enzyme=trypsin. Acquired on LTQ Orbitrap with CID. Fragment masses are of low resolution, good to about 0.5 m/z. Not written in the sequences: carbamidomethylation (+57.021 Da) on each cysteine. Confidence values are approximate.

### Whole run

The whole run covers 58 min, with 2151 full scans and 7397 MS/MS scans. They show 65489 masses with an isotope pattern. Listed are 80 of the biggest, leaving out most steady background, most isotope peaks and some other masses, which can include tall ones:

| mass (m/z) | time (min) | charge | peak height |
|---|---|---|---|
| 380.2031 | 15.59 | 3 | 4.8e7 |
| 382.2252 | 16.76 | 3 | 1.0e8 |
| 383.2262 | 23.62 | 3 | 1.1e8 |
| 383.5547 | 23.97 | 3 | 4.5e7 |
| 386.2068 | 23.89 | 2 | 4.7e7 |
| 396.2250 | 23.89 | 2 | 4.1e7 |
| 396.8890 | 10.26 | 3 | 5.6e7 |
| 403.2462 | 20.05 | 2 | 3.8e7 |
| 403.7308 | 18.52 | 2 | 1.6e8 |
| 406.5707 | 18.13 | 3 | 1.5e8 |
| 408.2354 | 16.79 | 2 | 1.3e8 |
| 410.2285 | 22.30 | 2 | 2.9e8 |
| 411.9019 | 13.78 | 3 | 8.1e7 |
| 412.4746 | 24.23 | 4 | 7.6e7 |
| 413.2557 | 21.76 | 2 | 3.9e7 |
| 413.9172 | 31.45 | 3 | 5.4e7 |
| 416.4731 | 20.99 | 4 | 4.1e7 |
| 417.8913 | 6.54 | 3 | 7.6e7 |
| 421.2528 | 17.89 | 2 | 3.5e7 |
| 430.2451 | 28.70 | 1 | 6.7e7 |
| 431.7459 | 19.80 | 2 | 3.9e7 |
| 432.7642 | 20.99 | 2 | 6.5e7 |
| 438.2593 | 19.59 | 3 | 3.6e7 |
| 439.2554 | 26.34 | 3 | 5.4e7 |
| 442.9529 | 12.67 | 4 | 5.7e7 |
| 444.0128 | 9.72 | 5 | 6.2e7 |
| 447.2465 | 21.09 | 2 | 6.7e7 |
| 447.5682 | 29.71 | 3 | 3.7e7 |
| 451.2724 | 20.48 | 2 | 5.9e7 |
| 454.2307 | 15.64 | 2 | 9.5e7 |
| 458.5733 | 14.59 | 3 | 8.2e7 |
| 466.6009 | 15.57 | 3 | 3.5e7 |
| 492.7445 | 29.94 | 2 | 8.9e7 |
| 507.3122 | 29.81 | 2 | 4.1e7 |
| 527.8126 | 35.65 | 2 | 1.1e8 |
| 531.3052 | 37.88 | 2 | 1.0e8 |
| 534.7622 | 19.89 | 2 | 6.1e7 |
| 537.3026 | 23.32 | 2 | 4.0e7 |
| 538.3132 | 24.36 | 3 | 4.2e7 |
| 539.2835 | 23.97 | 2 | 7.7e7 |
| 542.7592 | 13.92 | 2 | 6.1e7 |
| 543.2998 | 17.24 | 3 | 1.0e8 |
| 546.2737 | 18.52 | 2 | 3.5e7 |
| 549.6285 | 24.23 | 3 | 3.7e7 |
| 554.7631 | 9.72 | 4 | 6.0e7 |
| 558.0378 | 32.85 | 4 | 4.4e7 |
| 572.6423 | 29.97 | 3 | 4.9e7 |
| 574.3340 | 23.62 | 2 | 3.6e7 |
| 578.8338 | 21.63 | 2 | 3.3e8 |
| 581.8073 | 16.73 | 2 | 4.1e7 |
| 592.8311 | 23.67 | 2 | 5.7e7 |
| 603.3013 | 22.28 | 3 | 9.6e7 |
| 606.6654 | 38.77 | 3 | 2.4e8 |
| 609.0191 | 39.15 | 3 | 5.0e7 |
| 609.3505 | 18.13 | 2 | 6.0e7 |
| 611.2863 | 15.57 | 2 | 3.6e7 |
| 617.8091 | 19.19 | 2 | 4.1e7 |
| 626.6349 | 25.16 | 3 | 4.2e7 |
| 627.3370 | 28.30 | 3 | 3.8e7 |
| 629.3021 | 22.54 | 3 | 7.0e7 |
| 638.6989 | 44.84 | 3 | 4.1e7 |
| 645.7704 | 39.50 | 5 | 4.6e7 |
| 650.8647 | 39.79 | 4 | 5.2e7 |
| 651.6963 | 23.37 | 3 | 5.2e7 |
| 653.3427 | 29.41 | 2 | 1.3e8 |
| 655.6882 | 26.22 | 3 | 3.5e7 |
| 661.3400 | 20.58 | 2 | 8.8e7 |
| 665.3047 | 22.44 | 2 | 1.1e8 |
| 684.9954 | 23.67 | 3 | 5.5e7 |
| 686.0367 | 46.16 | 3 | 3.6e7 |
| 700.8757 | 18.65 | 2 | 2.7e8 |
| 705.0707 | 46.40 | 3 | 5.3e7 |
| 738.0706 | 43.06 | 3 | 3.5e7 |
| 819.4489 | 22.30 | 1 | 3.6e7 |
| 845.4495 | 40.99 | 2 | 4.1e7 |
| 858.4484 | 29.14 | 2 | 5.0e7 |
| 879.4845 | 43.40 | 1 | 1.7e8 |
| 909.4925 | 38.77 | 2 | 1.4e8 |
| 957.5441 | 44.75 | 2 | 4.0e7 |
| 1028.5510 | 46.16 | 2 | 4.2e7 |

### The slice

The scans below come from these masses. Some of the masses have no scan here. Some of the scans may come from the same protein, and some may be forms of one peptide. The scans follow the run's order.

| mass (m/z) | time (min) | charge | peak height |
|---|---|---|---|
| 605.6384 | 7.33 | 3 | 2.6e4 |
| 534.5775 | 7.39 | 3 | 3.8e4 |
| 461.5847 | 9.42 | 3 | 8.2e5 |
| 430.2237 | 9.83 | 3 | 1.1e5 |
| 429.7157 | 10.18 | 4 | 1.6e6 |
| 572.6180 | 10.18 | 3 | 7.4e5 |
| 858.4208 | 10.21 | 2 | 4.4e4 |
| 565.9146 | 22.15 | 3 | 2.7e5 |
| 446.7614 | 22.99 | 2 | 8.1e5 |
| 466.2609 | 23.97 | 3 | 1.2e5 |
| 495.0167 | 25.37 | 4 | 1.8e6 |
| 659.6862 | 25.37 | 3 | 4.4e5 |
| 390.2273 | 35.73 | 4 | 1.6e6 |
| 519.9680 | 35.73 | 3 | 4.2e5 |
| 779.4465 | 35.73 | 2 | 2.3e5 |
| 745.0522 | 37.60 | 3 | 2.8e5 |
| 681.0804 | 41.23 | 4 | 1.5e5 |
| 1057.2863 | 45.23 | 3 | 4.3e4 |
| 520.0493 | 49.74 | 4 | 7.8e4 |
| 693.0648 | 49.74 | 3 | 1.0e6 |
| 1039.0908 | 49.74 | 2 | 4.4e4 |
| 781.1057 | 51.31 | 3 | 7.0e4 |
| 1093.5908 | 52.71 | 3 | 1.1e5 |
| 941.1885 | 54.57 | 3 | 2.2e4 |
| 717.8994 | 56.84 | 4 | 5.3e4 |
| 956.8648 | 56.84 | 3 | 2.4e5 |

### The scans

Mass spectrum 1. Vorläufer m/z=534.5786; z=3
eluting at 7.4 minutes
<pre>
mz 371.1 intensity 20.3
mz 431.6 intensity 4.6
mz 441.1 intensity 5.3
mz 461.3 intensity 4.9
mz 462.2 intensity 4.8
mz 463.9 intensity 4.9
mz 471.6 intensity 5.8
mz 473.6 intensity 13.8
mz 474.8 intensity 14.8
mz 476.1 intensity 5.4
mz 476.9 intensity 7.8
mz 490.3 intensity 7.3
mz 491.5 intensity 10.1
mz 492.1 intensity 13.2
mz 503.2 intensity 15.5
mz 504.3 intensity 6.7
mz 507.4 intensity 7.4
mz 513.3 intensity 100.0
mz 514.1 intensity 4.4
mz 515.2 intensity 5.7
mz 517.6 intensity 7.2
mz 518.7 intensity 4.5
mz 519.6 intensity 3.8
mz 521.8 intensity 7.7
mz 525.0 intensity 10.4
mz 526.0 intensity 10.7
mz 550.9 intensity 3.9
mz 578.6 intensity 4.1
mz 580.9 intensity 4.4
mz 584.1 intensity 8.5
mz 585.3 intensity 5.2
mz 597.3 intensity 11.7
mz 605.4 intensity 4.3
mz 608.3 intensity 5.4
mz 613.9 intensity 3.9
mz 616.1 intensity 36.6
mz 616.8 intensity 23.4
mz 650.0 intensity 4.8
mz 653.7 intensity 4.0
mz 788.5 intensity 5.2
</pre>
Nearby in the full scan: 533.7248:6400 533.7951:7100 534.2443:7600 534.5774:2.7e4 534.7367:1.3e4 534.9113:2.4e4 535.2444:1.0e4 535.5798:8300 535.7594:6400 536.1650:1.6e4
Match: RVDPEM(+15.99)HAQAM(+15.99)ER
Reliability: fairly confident
Lower-ranked matches: n/a
Assignments: y10^2 at 616.1; b3 at 371.1; y8^2 at 503.2; b5 at 597.3; b7^2 at 441.1

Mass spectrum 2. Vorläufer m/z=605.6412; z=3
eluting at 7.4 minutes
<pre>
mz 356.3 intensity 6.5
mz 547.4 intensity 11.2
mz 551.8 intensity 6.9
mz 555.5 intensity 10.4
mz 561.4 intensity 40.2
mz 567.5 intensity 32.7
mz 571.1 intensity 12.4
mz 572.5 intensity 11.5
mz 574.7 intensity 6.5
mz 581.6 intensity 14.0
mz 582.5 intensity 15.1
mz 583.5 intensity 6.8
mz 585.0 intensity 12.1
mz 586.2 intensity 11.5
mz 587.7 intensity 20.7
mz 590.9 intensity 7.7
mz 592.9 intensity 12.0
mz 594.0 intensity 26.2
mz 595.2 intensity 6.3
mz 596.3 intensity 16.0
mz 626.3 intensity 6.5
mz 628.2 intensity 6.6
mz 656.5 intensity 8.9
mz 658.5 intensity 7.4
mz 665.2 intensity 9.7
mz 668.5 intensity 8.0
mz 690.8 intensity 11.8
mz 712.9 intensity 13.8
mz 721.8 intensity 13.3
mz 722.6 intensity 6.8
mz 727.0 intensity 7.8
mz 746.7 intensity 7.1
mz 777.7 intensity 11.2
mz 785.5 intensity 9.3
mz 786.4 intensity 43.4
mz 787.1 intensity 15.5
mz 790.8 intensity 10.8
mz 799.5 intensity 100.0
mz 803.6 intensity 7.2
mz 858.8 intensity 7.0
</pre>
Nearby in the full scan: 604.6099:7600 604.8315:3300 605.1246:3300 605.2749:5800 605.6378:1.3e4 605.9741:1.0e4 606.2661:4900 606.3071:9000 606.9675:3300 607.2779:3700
Match: DQELNRQQQEKAEAK
Reliability: fairly confident
Lower-ranked matches: n/a
Assignments: b13^2 at 799.5; y13^2 at 786.4; y14^3 at 567.5; y12^2 at 721.8; b9^2 at 571.1; y11-H2O^2 at 656.5; y7 at 803.6; b10-H2O^2 at 626.3

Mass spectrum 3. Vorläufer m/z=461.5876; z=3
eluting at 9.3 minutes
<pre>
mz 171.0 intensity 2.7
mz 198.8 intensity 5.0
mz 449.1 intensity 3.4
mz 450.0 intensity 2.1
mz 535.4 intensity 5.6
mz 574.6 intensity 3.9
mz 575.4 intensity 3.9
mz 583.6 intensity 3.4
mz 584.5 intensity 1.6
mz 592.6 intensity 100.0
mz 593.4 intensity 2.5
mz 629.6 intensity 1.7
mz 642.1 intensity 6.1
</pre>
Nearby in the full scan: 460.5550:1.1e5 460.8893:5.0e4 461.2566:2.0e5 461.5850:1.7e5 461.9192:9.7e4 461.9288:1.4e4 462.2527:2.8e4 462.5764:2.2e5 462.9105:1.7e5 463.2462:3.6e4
Match: VVDGRPSPTLGT(+27.99)R
Reliability: doubtful
Lower-ranked matches: VVDGRPSPT(+27.99)LGTR (doubtful); VVDGRPS(+27.99)PTLGTR (doubtful)
Assignments under the best match: y11^2 at 592.6; y10^2 at 535.4; a2 at 171.0

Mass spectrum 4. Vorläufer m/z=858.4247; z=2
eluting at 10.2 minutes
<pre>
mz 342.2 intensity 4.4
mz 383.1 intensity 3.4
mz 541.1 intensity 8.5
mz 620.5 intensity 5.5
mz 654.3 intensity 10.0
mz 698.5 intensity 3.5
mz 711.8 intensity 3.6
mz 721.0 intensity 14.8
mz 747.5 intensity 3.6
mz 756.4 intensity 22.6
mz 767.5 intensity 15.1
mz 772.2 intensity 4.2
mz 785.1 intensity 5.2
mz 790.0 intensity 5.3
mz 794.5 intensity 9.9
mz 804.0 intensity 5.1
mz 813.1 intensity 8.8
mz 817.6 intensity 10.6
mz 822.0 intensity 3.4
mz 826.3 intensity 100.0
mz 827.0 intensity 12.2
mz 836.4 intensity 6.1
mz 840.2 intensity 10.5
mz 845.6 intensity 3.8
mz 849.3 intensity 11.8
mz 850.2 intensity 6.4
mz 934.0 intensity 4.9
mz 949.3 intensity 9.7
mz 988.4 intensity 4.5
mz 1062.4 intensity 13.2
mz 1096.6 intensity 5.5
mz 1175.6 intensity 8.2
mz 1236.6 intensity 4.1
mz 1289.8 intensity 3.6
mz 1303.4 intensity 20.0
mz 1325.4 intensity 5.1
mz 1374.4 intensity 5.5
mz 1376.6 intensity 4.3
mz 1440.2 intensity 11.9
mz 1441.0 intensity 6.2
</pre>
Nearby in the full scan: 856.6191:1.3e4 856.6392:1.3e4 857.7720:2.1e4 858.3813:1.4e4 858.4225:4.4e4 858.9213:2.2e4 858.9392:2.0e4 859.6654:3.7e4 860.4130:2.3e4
Match: M(+15.99)GHAGAIISGGKGTADEK
Reliability: confident
Lower-ranked matches: n/a
Assignments: a9 at 826.3; y16^2 at 756.4; y14 at 1303.4; b8 at 767.5; b16^2 at 721.0; y11 at 1062.4; p-H2O^2 at 849.3; b7 at 654.3; y10 at 949.3; b6 at 541.1; y12 at 1175.6; b9-H2O at 836.4; b12 at 1096.6; b15 at 1325.4; b3 at 342.2; b14-H2O at 1236.6; y16-H2O^2 at 747.5

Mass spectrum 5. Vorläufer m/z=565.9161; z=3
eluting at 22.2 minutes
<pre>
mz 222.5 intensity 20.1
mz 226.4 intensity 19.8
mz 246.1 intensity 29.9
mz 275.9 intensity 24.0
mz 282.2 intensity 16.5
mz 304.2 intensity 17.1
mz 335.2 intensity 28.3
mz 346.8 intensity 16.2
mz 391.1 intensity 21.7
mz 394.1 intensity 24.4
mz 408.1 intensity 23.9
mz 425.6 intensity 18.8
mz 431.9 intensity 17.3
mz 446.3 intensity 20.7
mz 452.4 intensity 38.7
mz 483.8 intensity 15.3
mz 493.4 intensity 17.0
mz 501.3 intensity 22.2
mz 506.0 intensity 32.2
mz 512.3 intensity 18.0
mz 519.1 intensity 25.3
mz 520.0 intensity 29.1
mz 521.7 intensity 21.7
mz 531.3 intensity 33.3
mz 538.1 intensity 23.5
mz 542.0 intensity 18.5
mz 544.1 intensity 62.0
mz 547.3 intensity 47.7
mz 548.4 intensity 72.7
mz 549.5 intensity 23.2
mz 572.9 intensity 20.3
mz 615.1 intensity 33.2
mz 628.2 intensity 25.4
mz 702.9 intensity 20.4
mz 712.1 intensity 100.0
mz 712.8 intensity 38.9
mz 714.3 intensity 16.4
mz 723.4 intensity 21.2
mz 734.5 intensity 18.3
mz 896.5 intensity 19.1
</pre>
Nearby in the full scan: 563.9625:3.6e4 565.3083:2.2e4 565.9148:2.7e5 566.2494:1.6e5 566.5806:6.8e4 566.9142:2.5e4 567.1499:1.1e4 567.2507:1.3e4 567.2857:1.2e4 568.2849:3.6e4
Match: DCACGQTTVRDDAAR
Reliability: tentative
Lower-ranked matches: n/a
Assignments: y5 at 547.3; y8^2 at 452.4; y2 at 246.1; b2 at 275.9; y4 at 431.9

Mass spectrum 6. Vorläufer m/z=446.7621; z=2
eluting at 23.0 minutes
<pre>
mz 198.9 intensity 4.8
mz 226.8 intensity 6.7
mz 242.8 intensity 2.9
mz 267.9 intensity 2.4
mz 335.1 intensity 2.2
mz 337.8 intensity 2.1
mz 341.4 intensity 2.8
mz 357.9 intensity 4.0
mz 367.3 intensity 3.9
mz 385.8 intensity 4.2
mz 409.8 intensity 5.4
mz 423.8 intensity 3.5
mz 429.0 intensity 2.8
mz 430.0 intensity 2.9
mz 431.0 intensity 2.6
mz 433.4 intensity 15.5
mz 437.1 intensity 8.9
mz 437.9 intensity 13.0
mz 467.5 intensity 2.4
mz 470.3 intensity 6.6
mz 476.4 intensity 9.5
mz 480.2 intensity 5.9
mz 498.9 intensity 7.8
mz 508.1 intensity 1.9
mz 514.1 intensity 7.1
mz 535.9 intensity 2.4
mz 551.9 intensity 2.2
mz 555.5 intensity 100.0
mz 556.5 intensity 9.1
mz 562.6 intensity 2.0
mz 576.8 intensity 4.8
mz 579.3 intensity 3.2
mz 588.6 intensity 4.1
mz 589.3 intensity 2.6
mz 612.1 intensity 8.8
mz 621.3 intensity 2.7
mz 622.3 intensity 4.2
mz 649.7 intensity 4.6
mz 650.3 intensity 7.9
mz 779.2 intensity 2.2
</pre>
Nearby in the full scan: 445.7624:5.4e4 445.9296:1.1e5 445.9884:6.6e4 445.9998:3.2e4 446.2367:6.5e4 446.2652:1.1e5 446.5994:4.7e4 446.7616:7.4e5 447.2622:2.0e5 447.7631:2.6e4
Match: unassigned

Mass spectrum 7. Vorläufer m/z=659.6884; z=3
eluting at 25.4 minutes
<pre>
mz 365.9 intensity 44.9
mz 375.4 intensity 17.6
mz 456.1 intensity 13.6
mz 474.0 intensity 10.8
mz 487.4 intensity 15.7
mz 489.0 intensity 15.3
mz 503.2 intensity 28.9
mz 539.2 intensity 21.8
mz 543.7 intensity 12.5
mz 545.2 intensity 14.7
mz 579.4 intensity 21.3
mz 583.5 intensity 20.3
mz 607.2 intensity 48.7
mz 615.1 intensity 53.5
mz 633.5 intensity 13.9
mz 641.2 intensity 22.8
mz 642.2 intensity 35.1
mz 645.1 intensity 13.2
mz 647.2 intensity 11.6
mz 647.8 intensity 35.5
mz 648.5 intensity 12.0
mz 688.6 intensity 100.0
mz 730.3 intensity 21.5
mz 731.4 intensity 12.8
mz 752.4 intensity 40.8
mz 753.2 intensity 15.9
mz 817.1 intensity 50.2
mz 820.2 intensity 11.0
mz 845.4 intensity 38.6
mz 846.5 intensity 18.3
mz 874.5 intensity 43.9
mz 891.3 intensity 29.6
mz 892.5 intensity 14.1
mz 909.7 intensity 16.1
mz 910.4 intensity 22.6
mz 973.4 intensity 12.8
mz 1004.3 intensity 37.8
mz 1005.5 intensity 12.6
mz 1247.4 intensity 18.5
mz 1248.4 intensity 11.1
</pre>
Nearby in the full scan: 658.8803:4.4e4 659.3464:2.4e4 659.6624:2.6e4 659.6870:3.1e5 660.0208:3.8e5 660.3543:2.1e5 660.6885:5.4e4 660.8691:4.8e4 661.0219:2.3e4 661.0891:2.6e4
Match: GTADEKFAALQDAGVKTVR
Reliability: confident
Lower-ranked matches: n/a
Assignments: y13^2 or b14^2 at 688.6; y12^2 or b12-H2O^2 at 615.1; y15^2 at 817.1; y17^3 at 607.2; y7^2 at 365.9; y16^2 at 874.5; y14^2 at 752.4; y8 at 845.4; b10 at 1004.3; b9 at 891.3; y4 at 503.2; y17^2 at 910.4; y7 at 730.3; y11^2 at 579.4; y16^3 at 583.5; b12 at 1247.4; y8 M+1 at 846.5; b7^2 at 375.4; y9^2 at 487.4; y15^3 at 545.2; b9 M+1 at 892.5; b5-H2O at 456.1; y9 at 973.4; y7 M+1 at 731.4; b10 M+1 at 1005.5; y10^2 at 543.7; b12 M+1 at 1248.4; b8 at 820.2; b5 at 474.0

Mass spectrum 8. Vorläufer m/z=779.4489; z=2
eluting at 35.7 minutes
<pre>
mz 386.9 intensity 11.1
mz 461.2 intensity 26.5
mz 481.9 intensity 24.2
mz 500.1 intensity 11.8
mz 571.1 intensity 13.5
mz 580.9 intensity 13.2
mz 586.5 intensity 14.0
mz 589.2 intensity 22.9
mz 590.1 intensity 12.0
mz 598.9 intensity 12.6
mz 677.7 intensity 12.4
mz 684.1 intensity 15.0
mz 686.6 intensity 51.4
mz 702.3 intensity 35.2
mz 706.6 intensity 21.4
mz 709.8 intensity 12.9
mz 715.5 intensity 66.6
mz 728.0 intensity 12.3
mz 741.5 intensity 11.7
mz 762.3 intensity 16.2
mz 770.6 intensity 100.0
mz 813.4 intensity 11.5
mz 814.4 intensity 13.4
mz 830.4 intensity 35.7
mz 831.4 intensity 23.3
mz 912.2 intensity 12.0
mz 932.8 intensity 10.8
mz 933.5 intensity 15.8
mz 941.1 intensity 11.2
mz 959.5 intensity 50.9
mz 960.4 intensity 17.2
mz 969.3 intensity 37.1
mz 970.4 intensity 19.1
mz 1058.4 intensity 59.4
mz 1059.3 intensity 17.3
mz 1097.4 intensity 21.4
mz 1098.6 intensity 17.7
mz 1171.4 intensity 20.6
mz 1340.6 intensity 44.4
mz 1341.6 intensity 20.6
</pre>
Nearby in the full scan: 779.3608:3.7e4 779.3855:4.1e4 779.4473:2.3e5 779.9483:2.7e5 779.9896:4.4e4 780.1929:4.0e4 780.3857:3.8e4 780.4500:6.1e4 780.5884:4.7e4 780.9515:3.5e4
Match: SVAELVEKLKNEAK
Reliability: confident
Lower-ranked matches: n/a
Assignments: p-H2O^2 at 770.6; y9 at 1058.4; y12^2 at 686.6; y8 at 959.5; b12 at 1340.6; b9 at 969.3; y7 at 830.4; y6 at 702.3; y4 at 461.2; y7 M+1 at 831.4; y5 at 589.2; b13^2 at 706.6; b10 at 1097.4; y10 at 1171.4; b12 M+1 at 1341.6; b9 M+1 at 970.4; b10 M+1 at 1098.6; y9 M+1 at 1059.3; y8 M+1 at 960.4; y10^2 at 586.5; a6 or y5-H2O at 571.1; b5 at 500.1; y7-NH3 at 813.4; b4 at 386.9

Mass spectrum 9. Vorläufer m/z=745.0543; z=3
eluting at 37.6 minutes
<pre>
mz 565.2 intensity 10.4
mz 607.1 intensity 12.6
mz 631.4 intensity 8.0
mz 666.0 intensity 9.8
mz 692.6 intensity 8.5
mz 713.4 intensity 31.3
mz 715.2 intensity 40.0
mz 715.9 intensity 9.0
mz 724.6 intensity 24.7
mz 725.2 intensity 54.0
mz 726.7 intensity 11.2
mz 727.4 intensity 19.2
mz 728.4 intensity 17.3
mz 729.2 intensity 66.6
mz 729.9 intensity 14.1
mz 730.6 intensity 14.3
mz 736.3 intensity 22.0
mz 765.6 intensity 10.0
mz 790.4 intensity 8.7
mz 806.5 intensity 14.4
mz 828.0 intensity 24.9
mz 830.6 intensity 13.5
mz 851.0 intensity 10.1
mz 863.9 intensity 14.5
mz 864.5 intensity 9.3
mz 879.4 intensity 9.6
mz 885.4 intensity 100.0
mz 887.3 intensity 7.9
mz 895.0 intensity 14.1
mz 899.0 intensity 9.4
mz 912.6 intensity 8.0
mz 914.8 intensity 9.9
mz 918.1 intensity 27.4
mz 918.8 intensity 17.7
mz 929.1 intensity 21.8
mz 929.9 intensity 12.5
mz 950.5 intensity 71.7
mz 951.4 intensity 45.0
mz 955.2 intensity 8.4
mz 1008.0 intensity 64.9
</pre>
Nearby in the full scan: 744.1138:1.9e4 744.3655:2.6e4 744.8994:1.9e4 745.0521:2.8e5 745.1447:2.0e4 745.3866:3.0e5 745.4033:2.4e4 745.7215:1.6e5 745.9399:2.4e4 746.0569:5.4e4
Match: AGHQDVPADDVIIEKAEIIEA
Reliability: leaning
Lower-ranked matches: n/a
Assignments: y13^2 at 729.2; b19^2 at 1008.0; b17^2 at 895.0; b16^2 at 830.6; y10^2 at 565.2

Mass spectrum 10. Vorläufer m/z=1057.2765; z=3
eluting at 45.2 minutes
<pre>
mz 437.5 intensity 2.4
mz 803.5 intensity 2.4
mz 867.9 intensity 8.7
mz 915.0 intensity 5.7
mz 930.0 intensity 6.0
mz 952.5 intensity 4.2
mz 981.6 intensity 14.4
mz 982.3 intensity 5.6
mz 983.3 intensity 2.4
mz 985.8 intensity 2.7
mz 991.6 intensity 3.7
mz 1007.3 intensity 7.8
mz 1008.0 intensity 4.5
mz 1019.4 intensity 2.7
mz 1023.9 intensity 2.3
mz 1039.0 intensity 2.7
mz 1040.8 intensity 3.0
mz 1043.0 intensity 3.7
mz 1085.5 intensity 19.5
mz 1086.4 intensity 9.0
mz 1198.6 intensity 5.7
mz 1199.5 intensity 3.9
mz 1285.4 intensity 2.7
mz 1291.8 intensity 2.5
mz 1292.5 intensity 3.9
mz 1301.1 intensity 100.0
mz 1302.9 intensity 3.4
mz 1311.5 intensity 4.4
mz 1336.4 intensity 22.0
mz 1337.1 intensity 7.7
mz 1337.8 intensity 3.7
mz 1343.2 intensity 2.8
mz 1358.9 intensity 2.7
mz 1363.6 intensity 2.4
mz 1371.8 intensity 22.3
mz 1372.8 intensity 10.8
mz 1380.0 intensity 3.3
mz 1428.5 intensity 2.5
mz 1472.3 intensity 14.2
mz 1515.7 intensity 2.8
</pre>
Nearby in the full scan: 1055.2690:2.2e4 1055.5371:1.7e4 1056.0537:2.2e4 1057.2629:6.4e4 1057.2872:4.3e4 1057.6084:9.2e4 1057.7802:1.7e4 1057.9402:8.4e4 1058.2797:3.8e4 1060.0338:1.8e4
Match: IISIAAPESQLEKTYNVIIPGKSLVELSR picked at isotope +1
Reliability: fairly confident
Lower-ranked matches: n/a
Source protein: Beta sliding clamp (C8U37_11353, A0A2T5IIJ4)
Assignments: y23^2 at 1301.1; y25^2 at 1371.8; y24^2 at 1336.4; y10 at 1085.5; y27^3 at 981.6; y10 M+1 at 1086.4; y23^3 at 867.9; y11 at 1198.6; y11 M+1 at 1199.5; y28^3 at 1019.4; y23-H2O^2 at 1291.8; y26^2 at 1428.5; y7 at 803.5; b13-NH3 at 1363.6

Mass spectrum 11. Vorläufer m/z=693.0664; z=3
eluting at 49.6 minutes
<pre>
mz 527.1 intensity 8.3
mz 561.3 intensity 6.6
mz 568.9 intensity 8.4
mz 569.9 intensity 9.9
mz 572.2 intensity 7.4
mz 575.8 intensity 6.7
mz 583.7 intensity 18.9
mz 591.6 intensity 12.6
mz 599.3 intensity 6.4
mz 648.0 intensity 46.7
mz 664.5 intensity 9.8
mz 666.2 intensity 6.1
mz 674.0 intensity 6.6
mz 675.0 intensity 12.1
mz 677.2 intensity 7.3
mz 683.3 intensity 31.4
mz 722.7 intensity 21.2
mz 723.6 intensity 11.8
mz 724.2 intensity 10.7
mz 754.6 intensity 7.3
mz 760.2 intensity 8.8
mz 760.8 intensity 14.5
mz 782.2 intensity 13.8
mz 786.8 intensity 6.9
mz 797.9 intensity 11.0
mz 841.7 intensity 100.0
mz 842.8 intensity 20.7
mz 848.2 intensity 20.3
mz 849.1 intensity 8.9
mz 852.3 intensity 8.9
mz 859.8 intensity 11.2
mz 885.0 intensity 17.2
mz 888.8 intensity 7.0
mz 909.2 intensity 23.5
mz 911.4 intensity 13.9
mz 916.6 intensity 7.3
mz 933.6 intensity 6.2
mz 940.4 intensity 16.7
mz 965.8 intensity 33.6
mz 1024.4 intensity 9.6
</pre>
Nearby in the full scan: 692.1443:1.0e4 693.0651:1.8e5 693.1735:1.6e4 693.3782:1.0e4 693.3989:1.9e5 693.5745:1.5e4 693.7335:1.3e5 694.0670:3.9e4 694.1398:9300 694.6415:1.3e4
Match: LFKDHDLALLEVNPLVIK
Reliability: fairly confident
Lower-ranked matches: n/a
Assignments: b11^2 at 648.0; b17^2 at 965.8; y6 at 683.3; y16^2 or b16^2 at 909.2; b10^2 at 583.7; b8 at 940.4; y8 at 911.4; y7 at 782.2; b15^2 at 859.8; y9 at 1024.4; b7-NH3 at 852.3; b9^2 at 527.1; y6-NH3 at 666.2

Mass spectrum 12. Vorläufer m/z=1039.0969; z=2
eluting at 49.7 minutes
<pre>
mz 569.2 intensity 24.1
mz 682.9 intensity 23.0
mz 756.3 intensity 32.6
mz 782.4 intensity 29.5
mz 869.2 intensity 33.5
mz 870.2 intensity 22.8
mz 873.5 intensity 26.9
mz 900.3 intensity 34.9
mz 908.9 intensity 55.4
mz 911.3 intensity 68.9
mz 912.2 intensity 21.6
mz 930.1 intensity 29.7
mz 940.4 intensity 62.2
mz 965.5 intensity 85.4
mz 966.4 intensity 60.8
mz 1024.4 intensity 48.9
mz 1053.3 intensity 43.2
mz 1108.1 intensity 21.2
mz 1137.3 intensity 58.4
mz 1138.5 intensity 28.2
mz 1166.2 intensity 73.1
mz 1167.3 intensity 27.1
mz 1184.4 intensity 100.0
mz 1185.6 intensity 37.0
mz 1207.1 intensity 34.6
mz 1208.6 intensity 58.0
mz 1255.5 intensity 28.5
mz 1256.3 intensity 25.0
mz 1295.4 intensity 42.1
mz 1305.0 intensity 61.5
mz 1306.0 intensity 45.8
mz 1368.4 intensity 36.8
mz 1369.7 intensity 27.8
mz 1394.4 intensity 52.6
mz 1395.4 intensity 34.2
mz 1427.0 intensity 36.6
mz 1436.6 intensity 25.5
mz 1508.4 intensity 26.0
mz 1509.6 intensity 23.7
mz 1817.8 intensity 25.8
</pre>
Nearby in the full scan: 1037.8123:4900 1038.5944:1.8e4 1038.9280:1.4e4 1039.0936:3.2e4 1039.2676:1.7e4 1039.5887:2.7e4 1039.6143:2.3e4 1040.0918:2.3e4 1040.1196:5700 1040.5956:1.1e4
Same neutral mass as scan 11, in a different charge state and at about the same time. The peaks in common include that scan's b8, y7, y8 and y9.
Match: LFKDHDLALLEVNPLVIK
Reliability: fairly confident
Lower-ranked matches: n/a
Assignments: b10 at 1166.2; y8 at 911.3; b8 at 940.4; y10 at 1137.3; y11 at 1208.6; y16^2 at 908.9; b12 at 1394.4; y9 at 1024.4; b9 at 1053.3; b11 at 1295.4; b12 M+1 at 1395.4; b7 at 869.2; b6 at 756.3; y7 at 782.4; y10 M+1 at 1138.5; b10 M+1 at 1167.3; b13 at 1508.4; b16 at 1817.8; y13 at 1436.6; y5 at 569.2; b7 M+1 at 870.2

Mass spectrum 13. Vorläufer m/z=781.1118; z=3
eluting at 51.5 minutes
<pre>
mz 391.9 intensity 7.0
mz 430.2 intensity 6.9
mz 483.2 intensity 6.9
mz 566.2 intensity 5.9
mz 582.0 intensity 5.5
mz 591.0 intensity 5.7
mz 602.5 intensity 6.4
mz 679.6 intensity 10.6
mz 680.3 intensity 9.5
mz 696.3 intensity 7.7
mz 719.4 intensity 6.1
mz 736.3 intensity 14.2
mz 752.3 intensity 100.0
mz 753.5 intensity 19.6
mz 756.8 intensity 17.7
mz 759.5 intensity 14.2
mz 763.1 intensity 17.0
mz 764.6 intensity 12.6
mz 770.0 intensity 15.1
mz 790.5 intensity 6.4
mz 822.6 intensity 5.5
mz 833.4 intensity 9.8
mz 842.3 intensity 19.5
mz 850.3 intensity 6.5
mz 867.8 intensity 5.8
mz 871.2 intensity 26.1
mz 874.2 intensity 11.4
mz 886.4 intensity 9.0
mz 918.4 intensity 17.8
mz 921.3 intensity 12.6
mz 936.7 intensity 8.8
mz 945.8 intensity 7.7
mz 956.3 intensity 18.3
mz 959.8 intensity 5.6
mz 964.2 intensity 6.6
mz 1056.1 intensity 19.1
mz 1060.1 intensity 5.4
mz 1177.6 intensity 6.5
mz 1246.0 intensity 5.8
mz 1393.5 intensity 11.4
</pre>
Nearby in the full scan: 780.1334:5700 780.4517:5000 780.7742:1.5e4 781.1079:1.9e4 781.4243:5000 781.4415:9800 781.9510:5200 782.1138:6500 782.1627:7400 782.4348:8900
Match: TGAAEAVGLVLPELAGKLTGM(+15.99)AVR picked at isotope +1
Reliability: fairly confident
Lower-ranked matches: n/a
Assignments: b9-H2O at 752.3; y17^2 at 871.2; b9-H2O M+1 at 753.5; y16^2 at 842.3; y21^2 at 1056.1; y19^2 at 956.3; y7 at 763.1; b9 at 770.0; y14^2 at 736.3; y8-NH3 at 874.2; y13^2 at 679.6; y16-H2O^2 at 833.4; b11-H2O at 964.2; b7-H2O at 582.0

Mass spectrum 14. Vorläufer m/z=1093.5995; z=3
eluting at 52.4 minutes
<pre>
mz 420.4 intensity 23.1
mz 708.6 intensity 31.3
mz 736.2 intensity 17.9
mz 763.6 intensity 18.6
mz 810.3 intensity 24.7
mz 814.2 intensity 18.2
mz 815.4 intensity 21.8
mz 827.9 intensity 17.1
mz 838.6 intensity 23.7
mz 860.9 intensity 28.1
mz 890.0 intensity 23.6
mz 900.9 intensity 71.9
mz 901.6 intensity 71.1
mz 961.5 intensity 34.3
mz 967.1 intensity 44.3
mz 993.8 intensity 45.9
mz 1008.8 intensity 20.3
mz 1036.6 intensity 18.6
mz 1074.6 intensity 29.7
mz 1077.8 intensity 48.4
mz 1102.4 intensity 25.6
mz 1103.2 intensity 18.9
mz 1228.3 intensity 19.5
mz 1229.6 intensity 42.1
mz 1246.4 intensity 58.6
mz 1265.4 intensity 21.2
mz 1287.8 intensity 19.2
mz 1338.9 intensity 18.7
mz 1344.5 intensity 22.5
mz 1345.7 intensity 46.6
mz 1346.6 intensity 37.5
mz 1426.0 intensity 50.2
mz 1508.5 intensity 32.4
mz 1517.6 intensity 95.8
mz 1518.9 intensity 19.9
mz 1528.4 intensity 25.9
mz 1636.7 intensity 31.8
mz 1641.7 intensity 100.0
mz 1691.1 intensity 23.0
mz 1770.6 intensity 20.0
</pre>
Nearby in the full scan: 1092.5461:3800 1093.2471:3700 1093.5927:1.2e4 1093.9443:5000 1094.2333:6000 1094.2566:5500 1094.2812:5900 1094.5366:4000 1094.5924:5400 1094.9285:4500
Match: unknown

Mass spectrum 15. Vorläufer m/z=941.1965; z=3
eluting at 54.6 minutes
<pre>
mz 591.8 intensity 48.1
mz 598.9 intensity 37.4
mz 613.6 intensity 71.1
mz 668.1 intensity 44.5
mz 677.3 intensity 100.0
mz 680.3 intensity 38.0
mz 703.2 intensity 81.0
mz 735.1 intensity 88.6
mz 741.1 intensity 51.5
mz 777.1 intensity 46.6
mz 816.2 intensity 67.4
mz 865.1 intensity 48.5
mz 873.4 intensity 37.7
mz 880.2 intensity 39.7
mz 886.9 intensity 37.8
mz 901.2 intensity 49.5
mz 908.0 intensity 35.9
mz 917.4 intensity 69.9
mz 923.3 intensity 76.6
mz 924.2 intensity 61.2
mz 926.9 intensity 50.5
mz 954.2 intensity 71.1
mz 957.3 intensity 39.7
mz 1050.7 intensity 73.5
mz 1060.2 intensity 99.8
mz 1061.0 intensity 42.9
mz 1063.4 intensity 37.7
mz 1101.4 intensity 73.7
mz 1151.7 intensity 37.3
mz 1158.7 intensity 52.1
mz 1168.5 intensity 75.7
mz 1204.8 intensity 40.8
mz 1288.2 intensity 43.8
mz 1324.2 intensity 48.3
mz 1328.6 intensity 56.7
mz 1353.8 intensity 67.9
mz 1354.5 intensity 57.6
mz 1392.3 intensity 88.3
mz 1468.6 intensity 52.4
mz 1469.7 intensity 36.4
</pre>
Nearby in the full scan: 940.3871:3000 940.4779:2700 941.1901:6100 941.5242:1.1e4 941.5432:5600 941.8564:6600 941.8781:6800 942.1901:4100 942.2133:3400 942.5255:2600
Match: LTGANAAKALETLVPVDIIDLPVGM(+15.99)QR
Reliability: tentative
Lower-ranked matches: n/a
Assignments: b14^2 at 677.3; b21^2 at 1060.2; y13^2 at 735.1; y6 at 703.2; b14 at 1353.8; y7 at 816.2; y13 at 1468.6; b26^2 at 1324.2; y13 M+1 at 1469.7

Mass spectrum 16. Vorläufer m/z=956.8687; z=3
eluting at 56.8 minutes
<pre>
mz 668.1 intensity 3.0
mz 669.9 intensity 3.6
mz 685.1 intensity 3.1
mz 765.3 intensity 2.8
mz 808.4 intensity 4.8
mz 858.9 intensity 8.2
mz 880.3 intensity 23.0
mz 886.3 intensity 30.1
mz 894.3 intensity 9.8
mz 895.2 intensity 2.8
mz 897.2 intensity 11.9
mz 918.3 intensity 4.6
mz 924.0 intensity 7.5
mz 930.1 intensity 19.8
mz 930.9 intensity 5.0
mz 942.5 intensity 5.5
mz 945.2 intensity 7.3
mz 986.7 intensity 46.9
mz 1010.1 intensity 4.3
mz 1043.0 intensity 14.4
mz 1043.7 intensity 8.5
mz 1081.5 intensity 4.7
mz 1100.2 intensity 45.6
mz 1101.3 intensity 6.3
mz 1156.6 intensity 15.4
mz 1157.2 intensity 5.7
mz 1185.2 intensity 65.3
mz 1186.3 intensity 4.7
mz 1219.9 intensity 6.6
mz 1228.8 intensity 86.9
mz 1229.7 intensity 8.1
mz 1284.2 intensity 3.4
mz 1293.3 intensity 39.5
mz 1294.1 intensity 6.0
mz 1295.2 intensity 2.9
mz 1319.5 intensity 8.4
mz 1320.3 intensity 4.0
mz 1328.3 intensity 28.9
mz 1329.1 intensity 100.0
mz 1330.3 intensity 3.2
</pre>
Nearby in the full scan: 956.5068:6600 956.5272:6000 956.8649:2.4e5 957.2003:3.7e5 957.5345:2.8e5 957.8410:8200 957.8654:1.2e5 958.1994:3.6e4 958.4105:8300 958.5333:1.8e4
Match: VLAESGLNIIAATSLTDAAQQVVKAAEGK
Reliability: fairly confident
Lower-ranked matches: n/a
Assignments: y27^2 at 1329.1; y25^2 at 1228.8; y24^2 at 1185.2; y20^2 at 986.7; y22^2 at 1100.2; y26^2 at 1293.3; y27^3 at 886.3; y27-H2O^3 or b9-NH3 at 880.3; y19^2 at 930.1; y23^2 at 1156.6; y21^2 at 1043.0; y18^2 at 894.3; y17^2 at 858.9; y16^2 at 808.4; b11 at 1081.5

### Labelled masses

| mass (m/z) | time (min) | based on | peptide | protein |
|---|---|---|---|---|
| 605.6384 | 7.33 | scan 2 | DQELNRQQQEKAEAK | - |
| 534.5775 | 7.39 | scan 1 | RVDPEM(+15.99)HAQAM(+15.99)ER | - |
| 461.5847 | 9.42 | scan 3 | VVDGRPSPTLGT(+27.99)R (only a guess) | - |
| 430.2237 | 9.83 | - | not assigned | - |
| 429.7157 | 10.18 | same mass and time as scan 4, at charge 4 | M(+15.99)GHAGAIISGGKGTADEK | - |
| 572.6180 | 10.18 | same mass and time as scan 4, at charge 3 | M(+15.99)GHAGAIISGGKGTADEK | - |
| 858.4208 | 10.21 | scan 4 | M(+15.99)GHAGAIISGGKGTADEK | - |
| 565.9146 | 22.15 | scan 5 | DCACGQTTVRDDAAR (only a guess) | - |
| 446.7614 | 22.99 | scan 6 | not assigned | - |
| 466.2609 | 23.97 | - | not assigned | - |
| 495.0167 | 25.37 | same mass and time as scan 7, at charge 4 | GTADEKFAALQDAGVKTVR | - |
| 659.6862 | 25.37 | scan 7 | GTADEKFAALQDAGVKTVR | - |
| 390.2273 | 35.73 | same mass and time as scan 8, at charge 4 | SVAELVEKLKNEAK | - |
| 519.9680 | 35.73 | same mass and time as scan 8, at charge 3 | SVAELVEKLKNEAK | - |
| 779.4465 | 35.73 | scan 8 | SVAELVEKLKNEAK | - |
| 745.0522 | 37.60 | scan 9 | AGHQDVPADDVIIEKAEIIEA (uncertain) | - |
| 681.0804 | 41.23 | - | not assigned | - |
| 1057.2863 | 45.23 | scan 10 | IISIAAPESQLEKTYNVIIPGKSLVELSR picked at isotope +1 | Beta sliding clamp (A0A2T5IIJ4) |
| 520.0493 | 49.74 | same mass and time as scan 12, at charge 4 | LFKDHDLALLEVNPLVIK | - |
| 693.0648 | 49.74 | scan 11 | LFKDHDLALLEVNPLVIK | - |
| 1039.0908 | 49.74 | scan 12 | LFKDHDLALLEVNPLVIK | - |
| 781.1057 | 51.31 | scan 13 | TGAAEAVGLVLPELAGKLTGM(+15.99)AVR picked at isotope +1 | - |
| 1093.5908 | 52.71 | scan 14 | not assigned | - |
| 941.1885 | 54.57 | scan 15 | LTGANAAKALETLVPVDIIDLPVGM(+15.99)QR (uncertain) | - |
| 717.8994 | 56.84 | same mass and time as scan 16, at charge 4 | VLAESGLNIIAATSLTDAAQQVVKAAEGK | - |
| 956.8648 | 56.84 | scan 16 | VLAESGLNIIAATSLTDAAQQVVKAAEGK | - |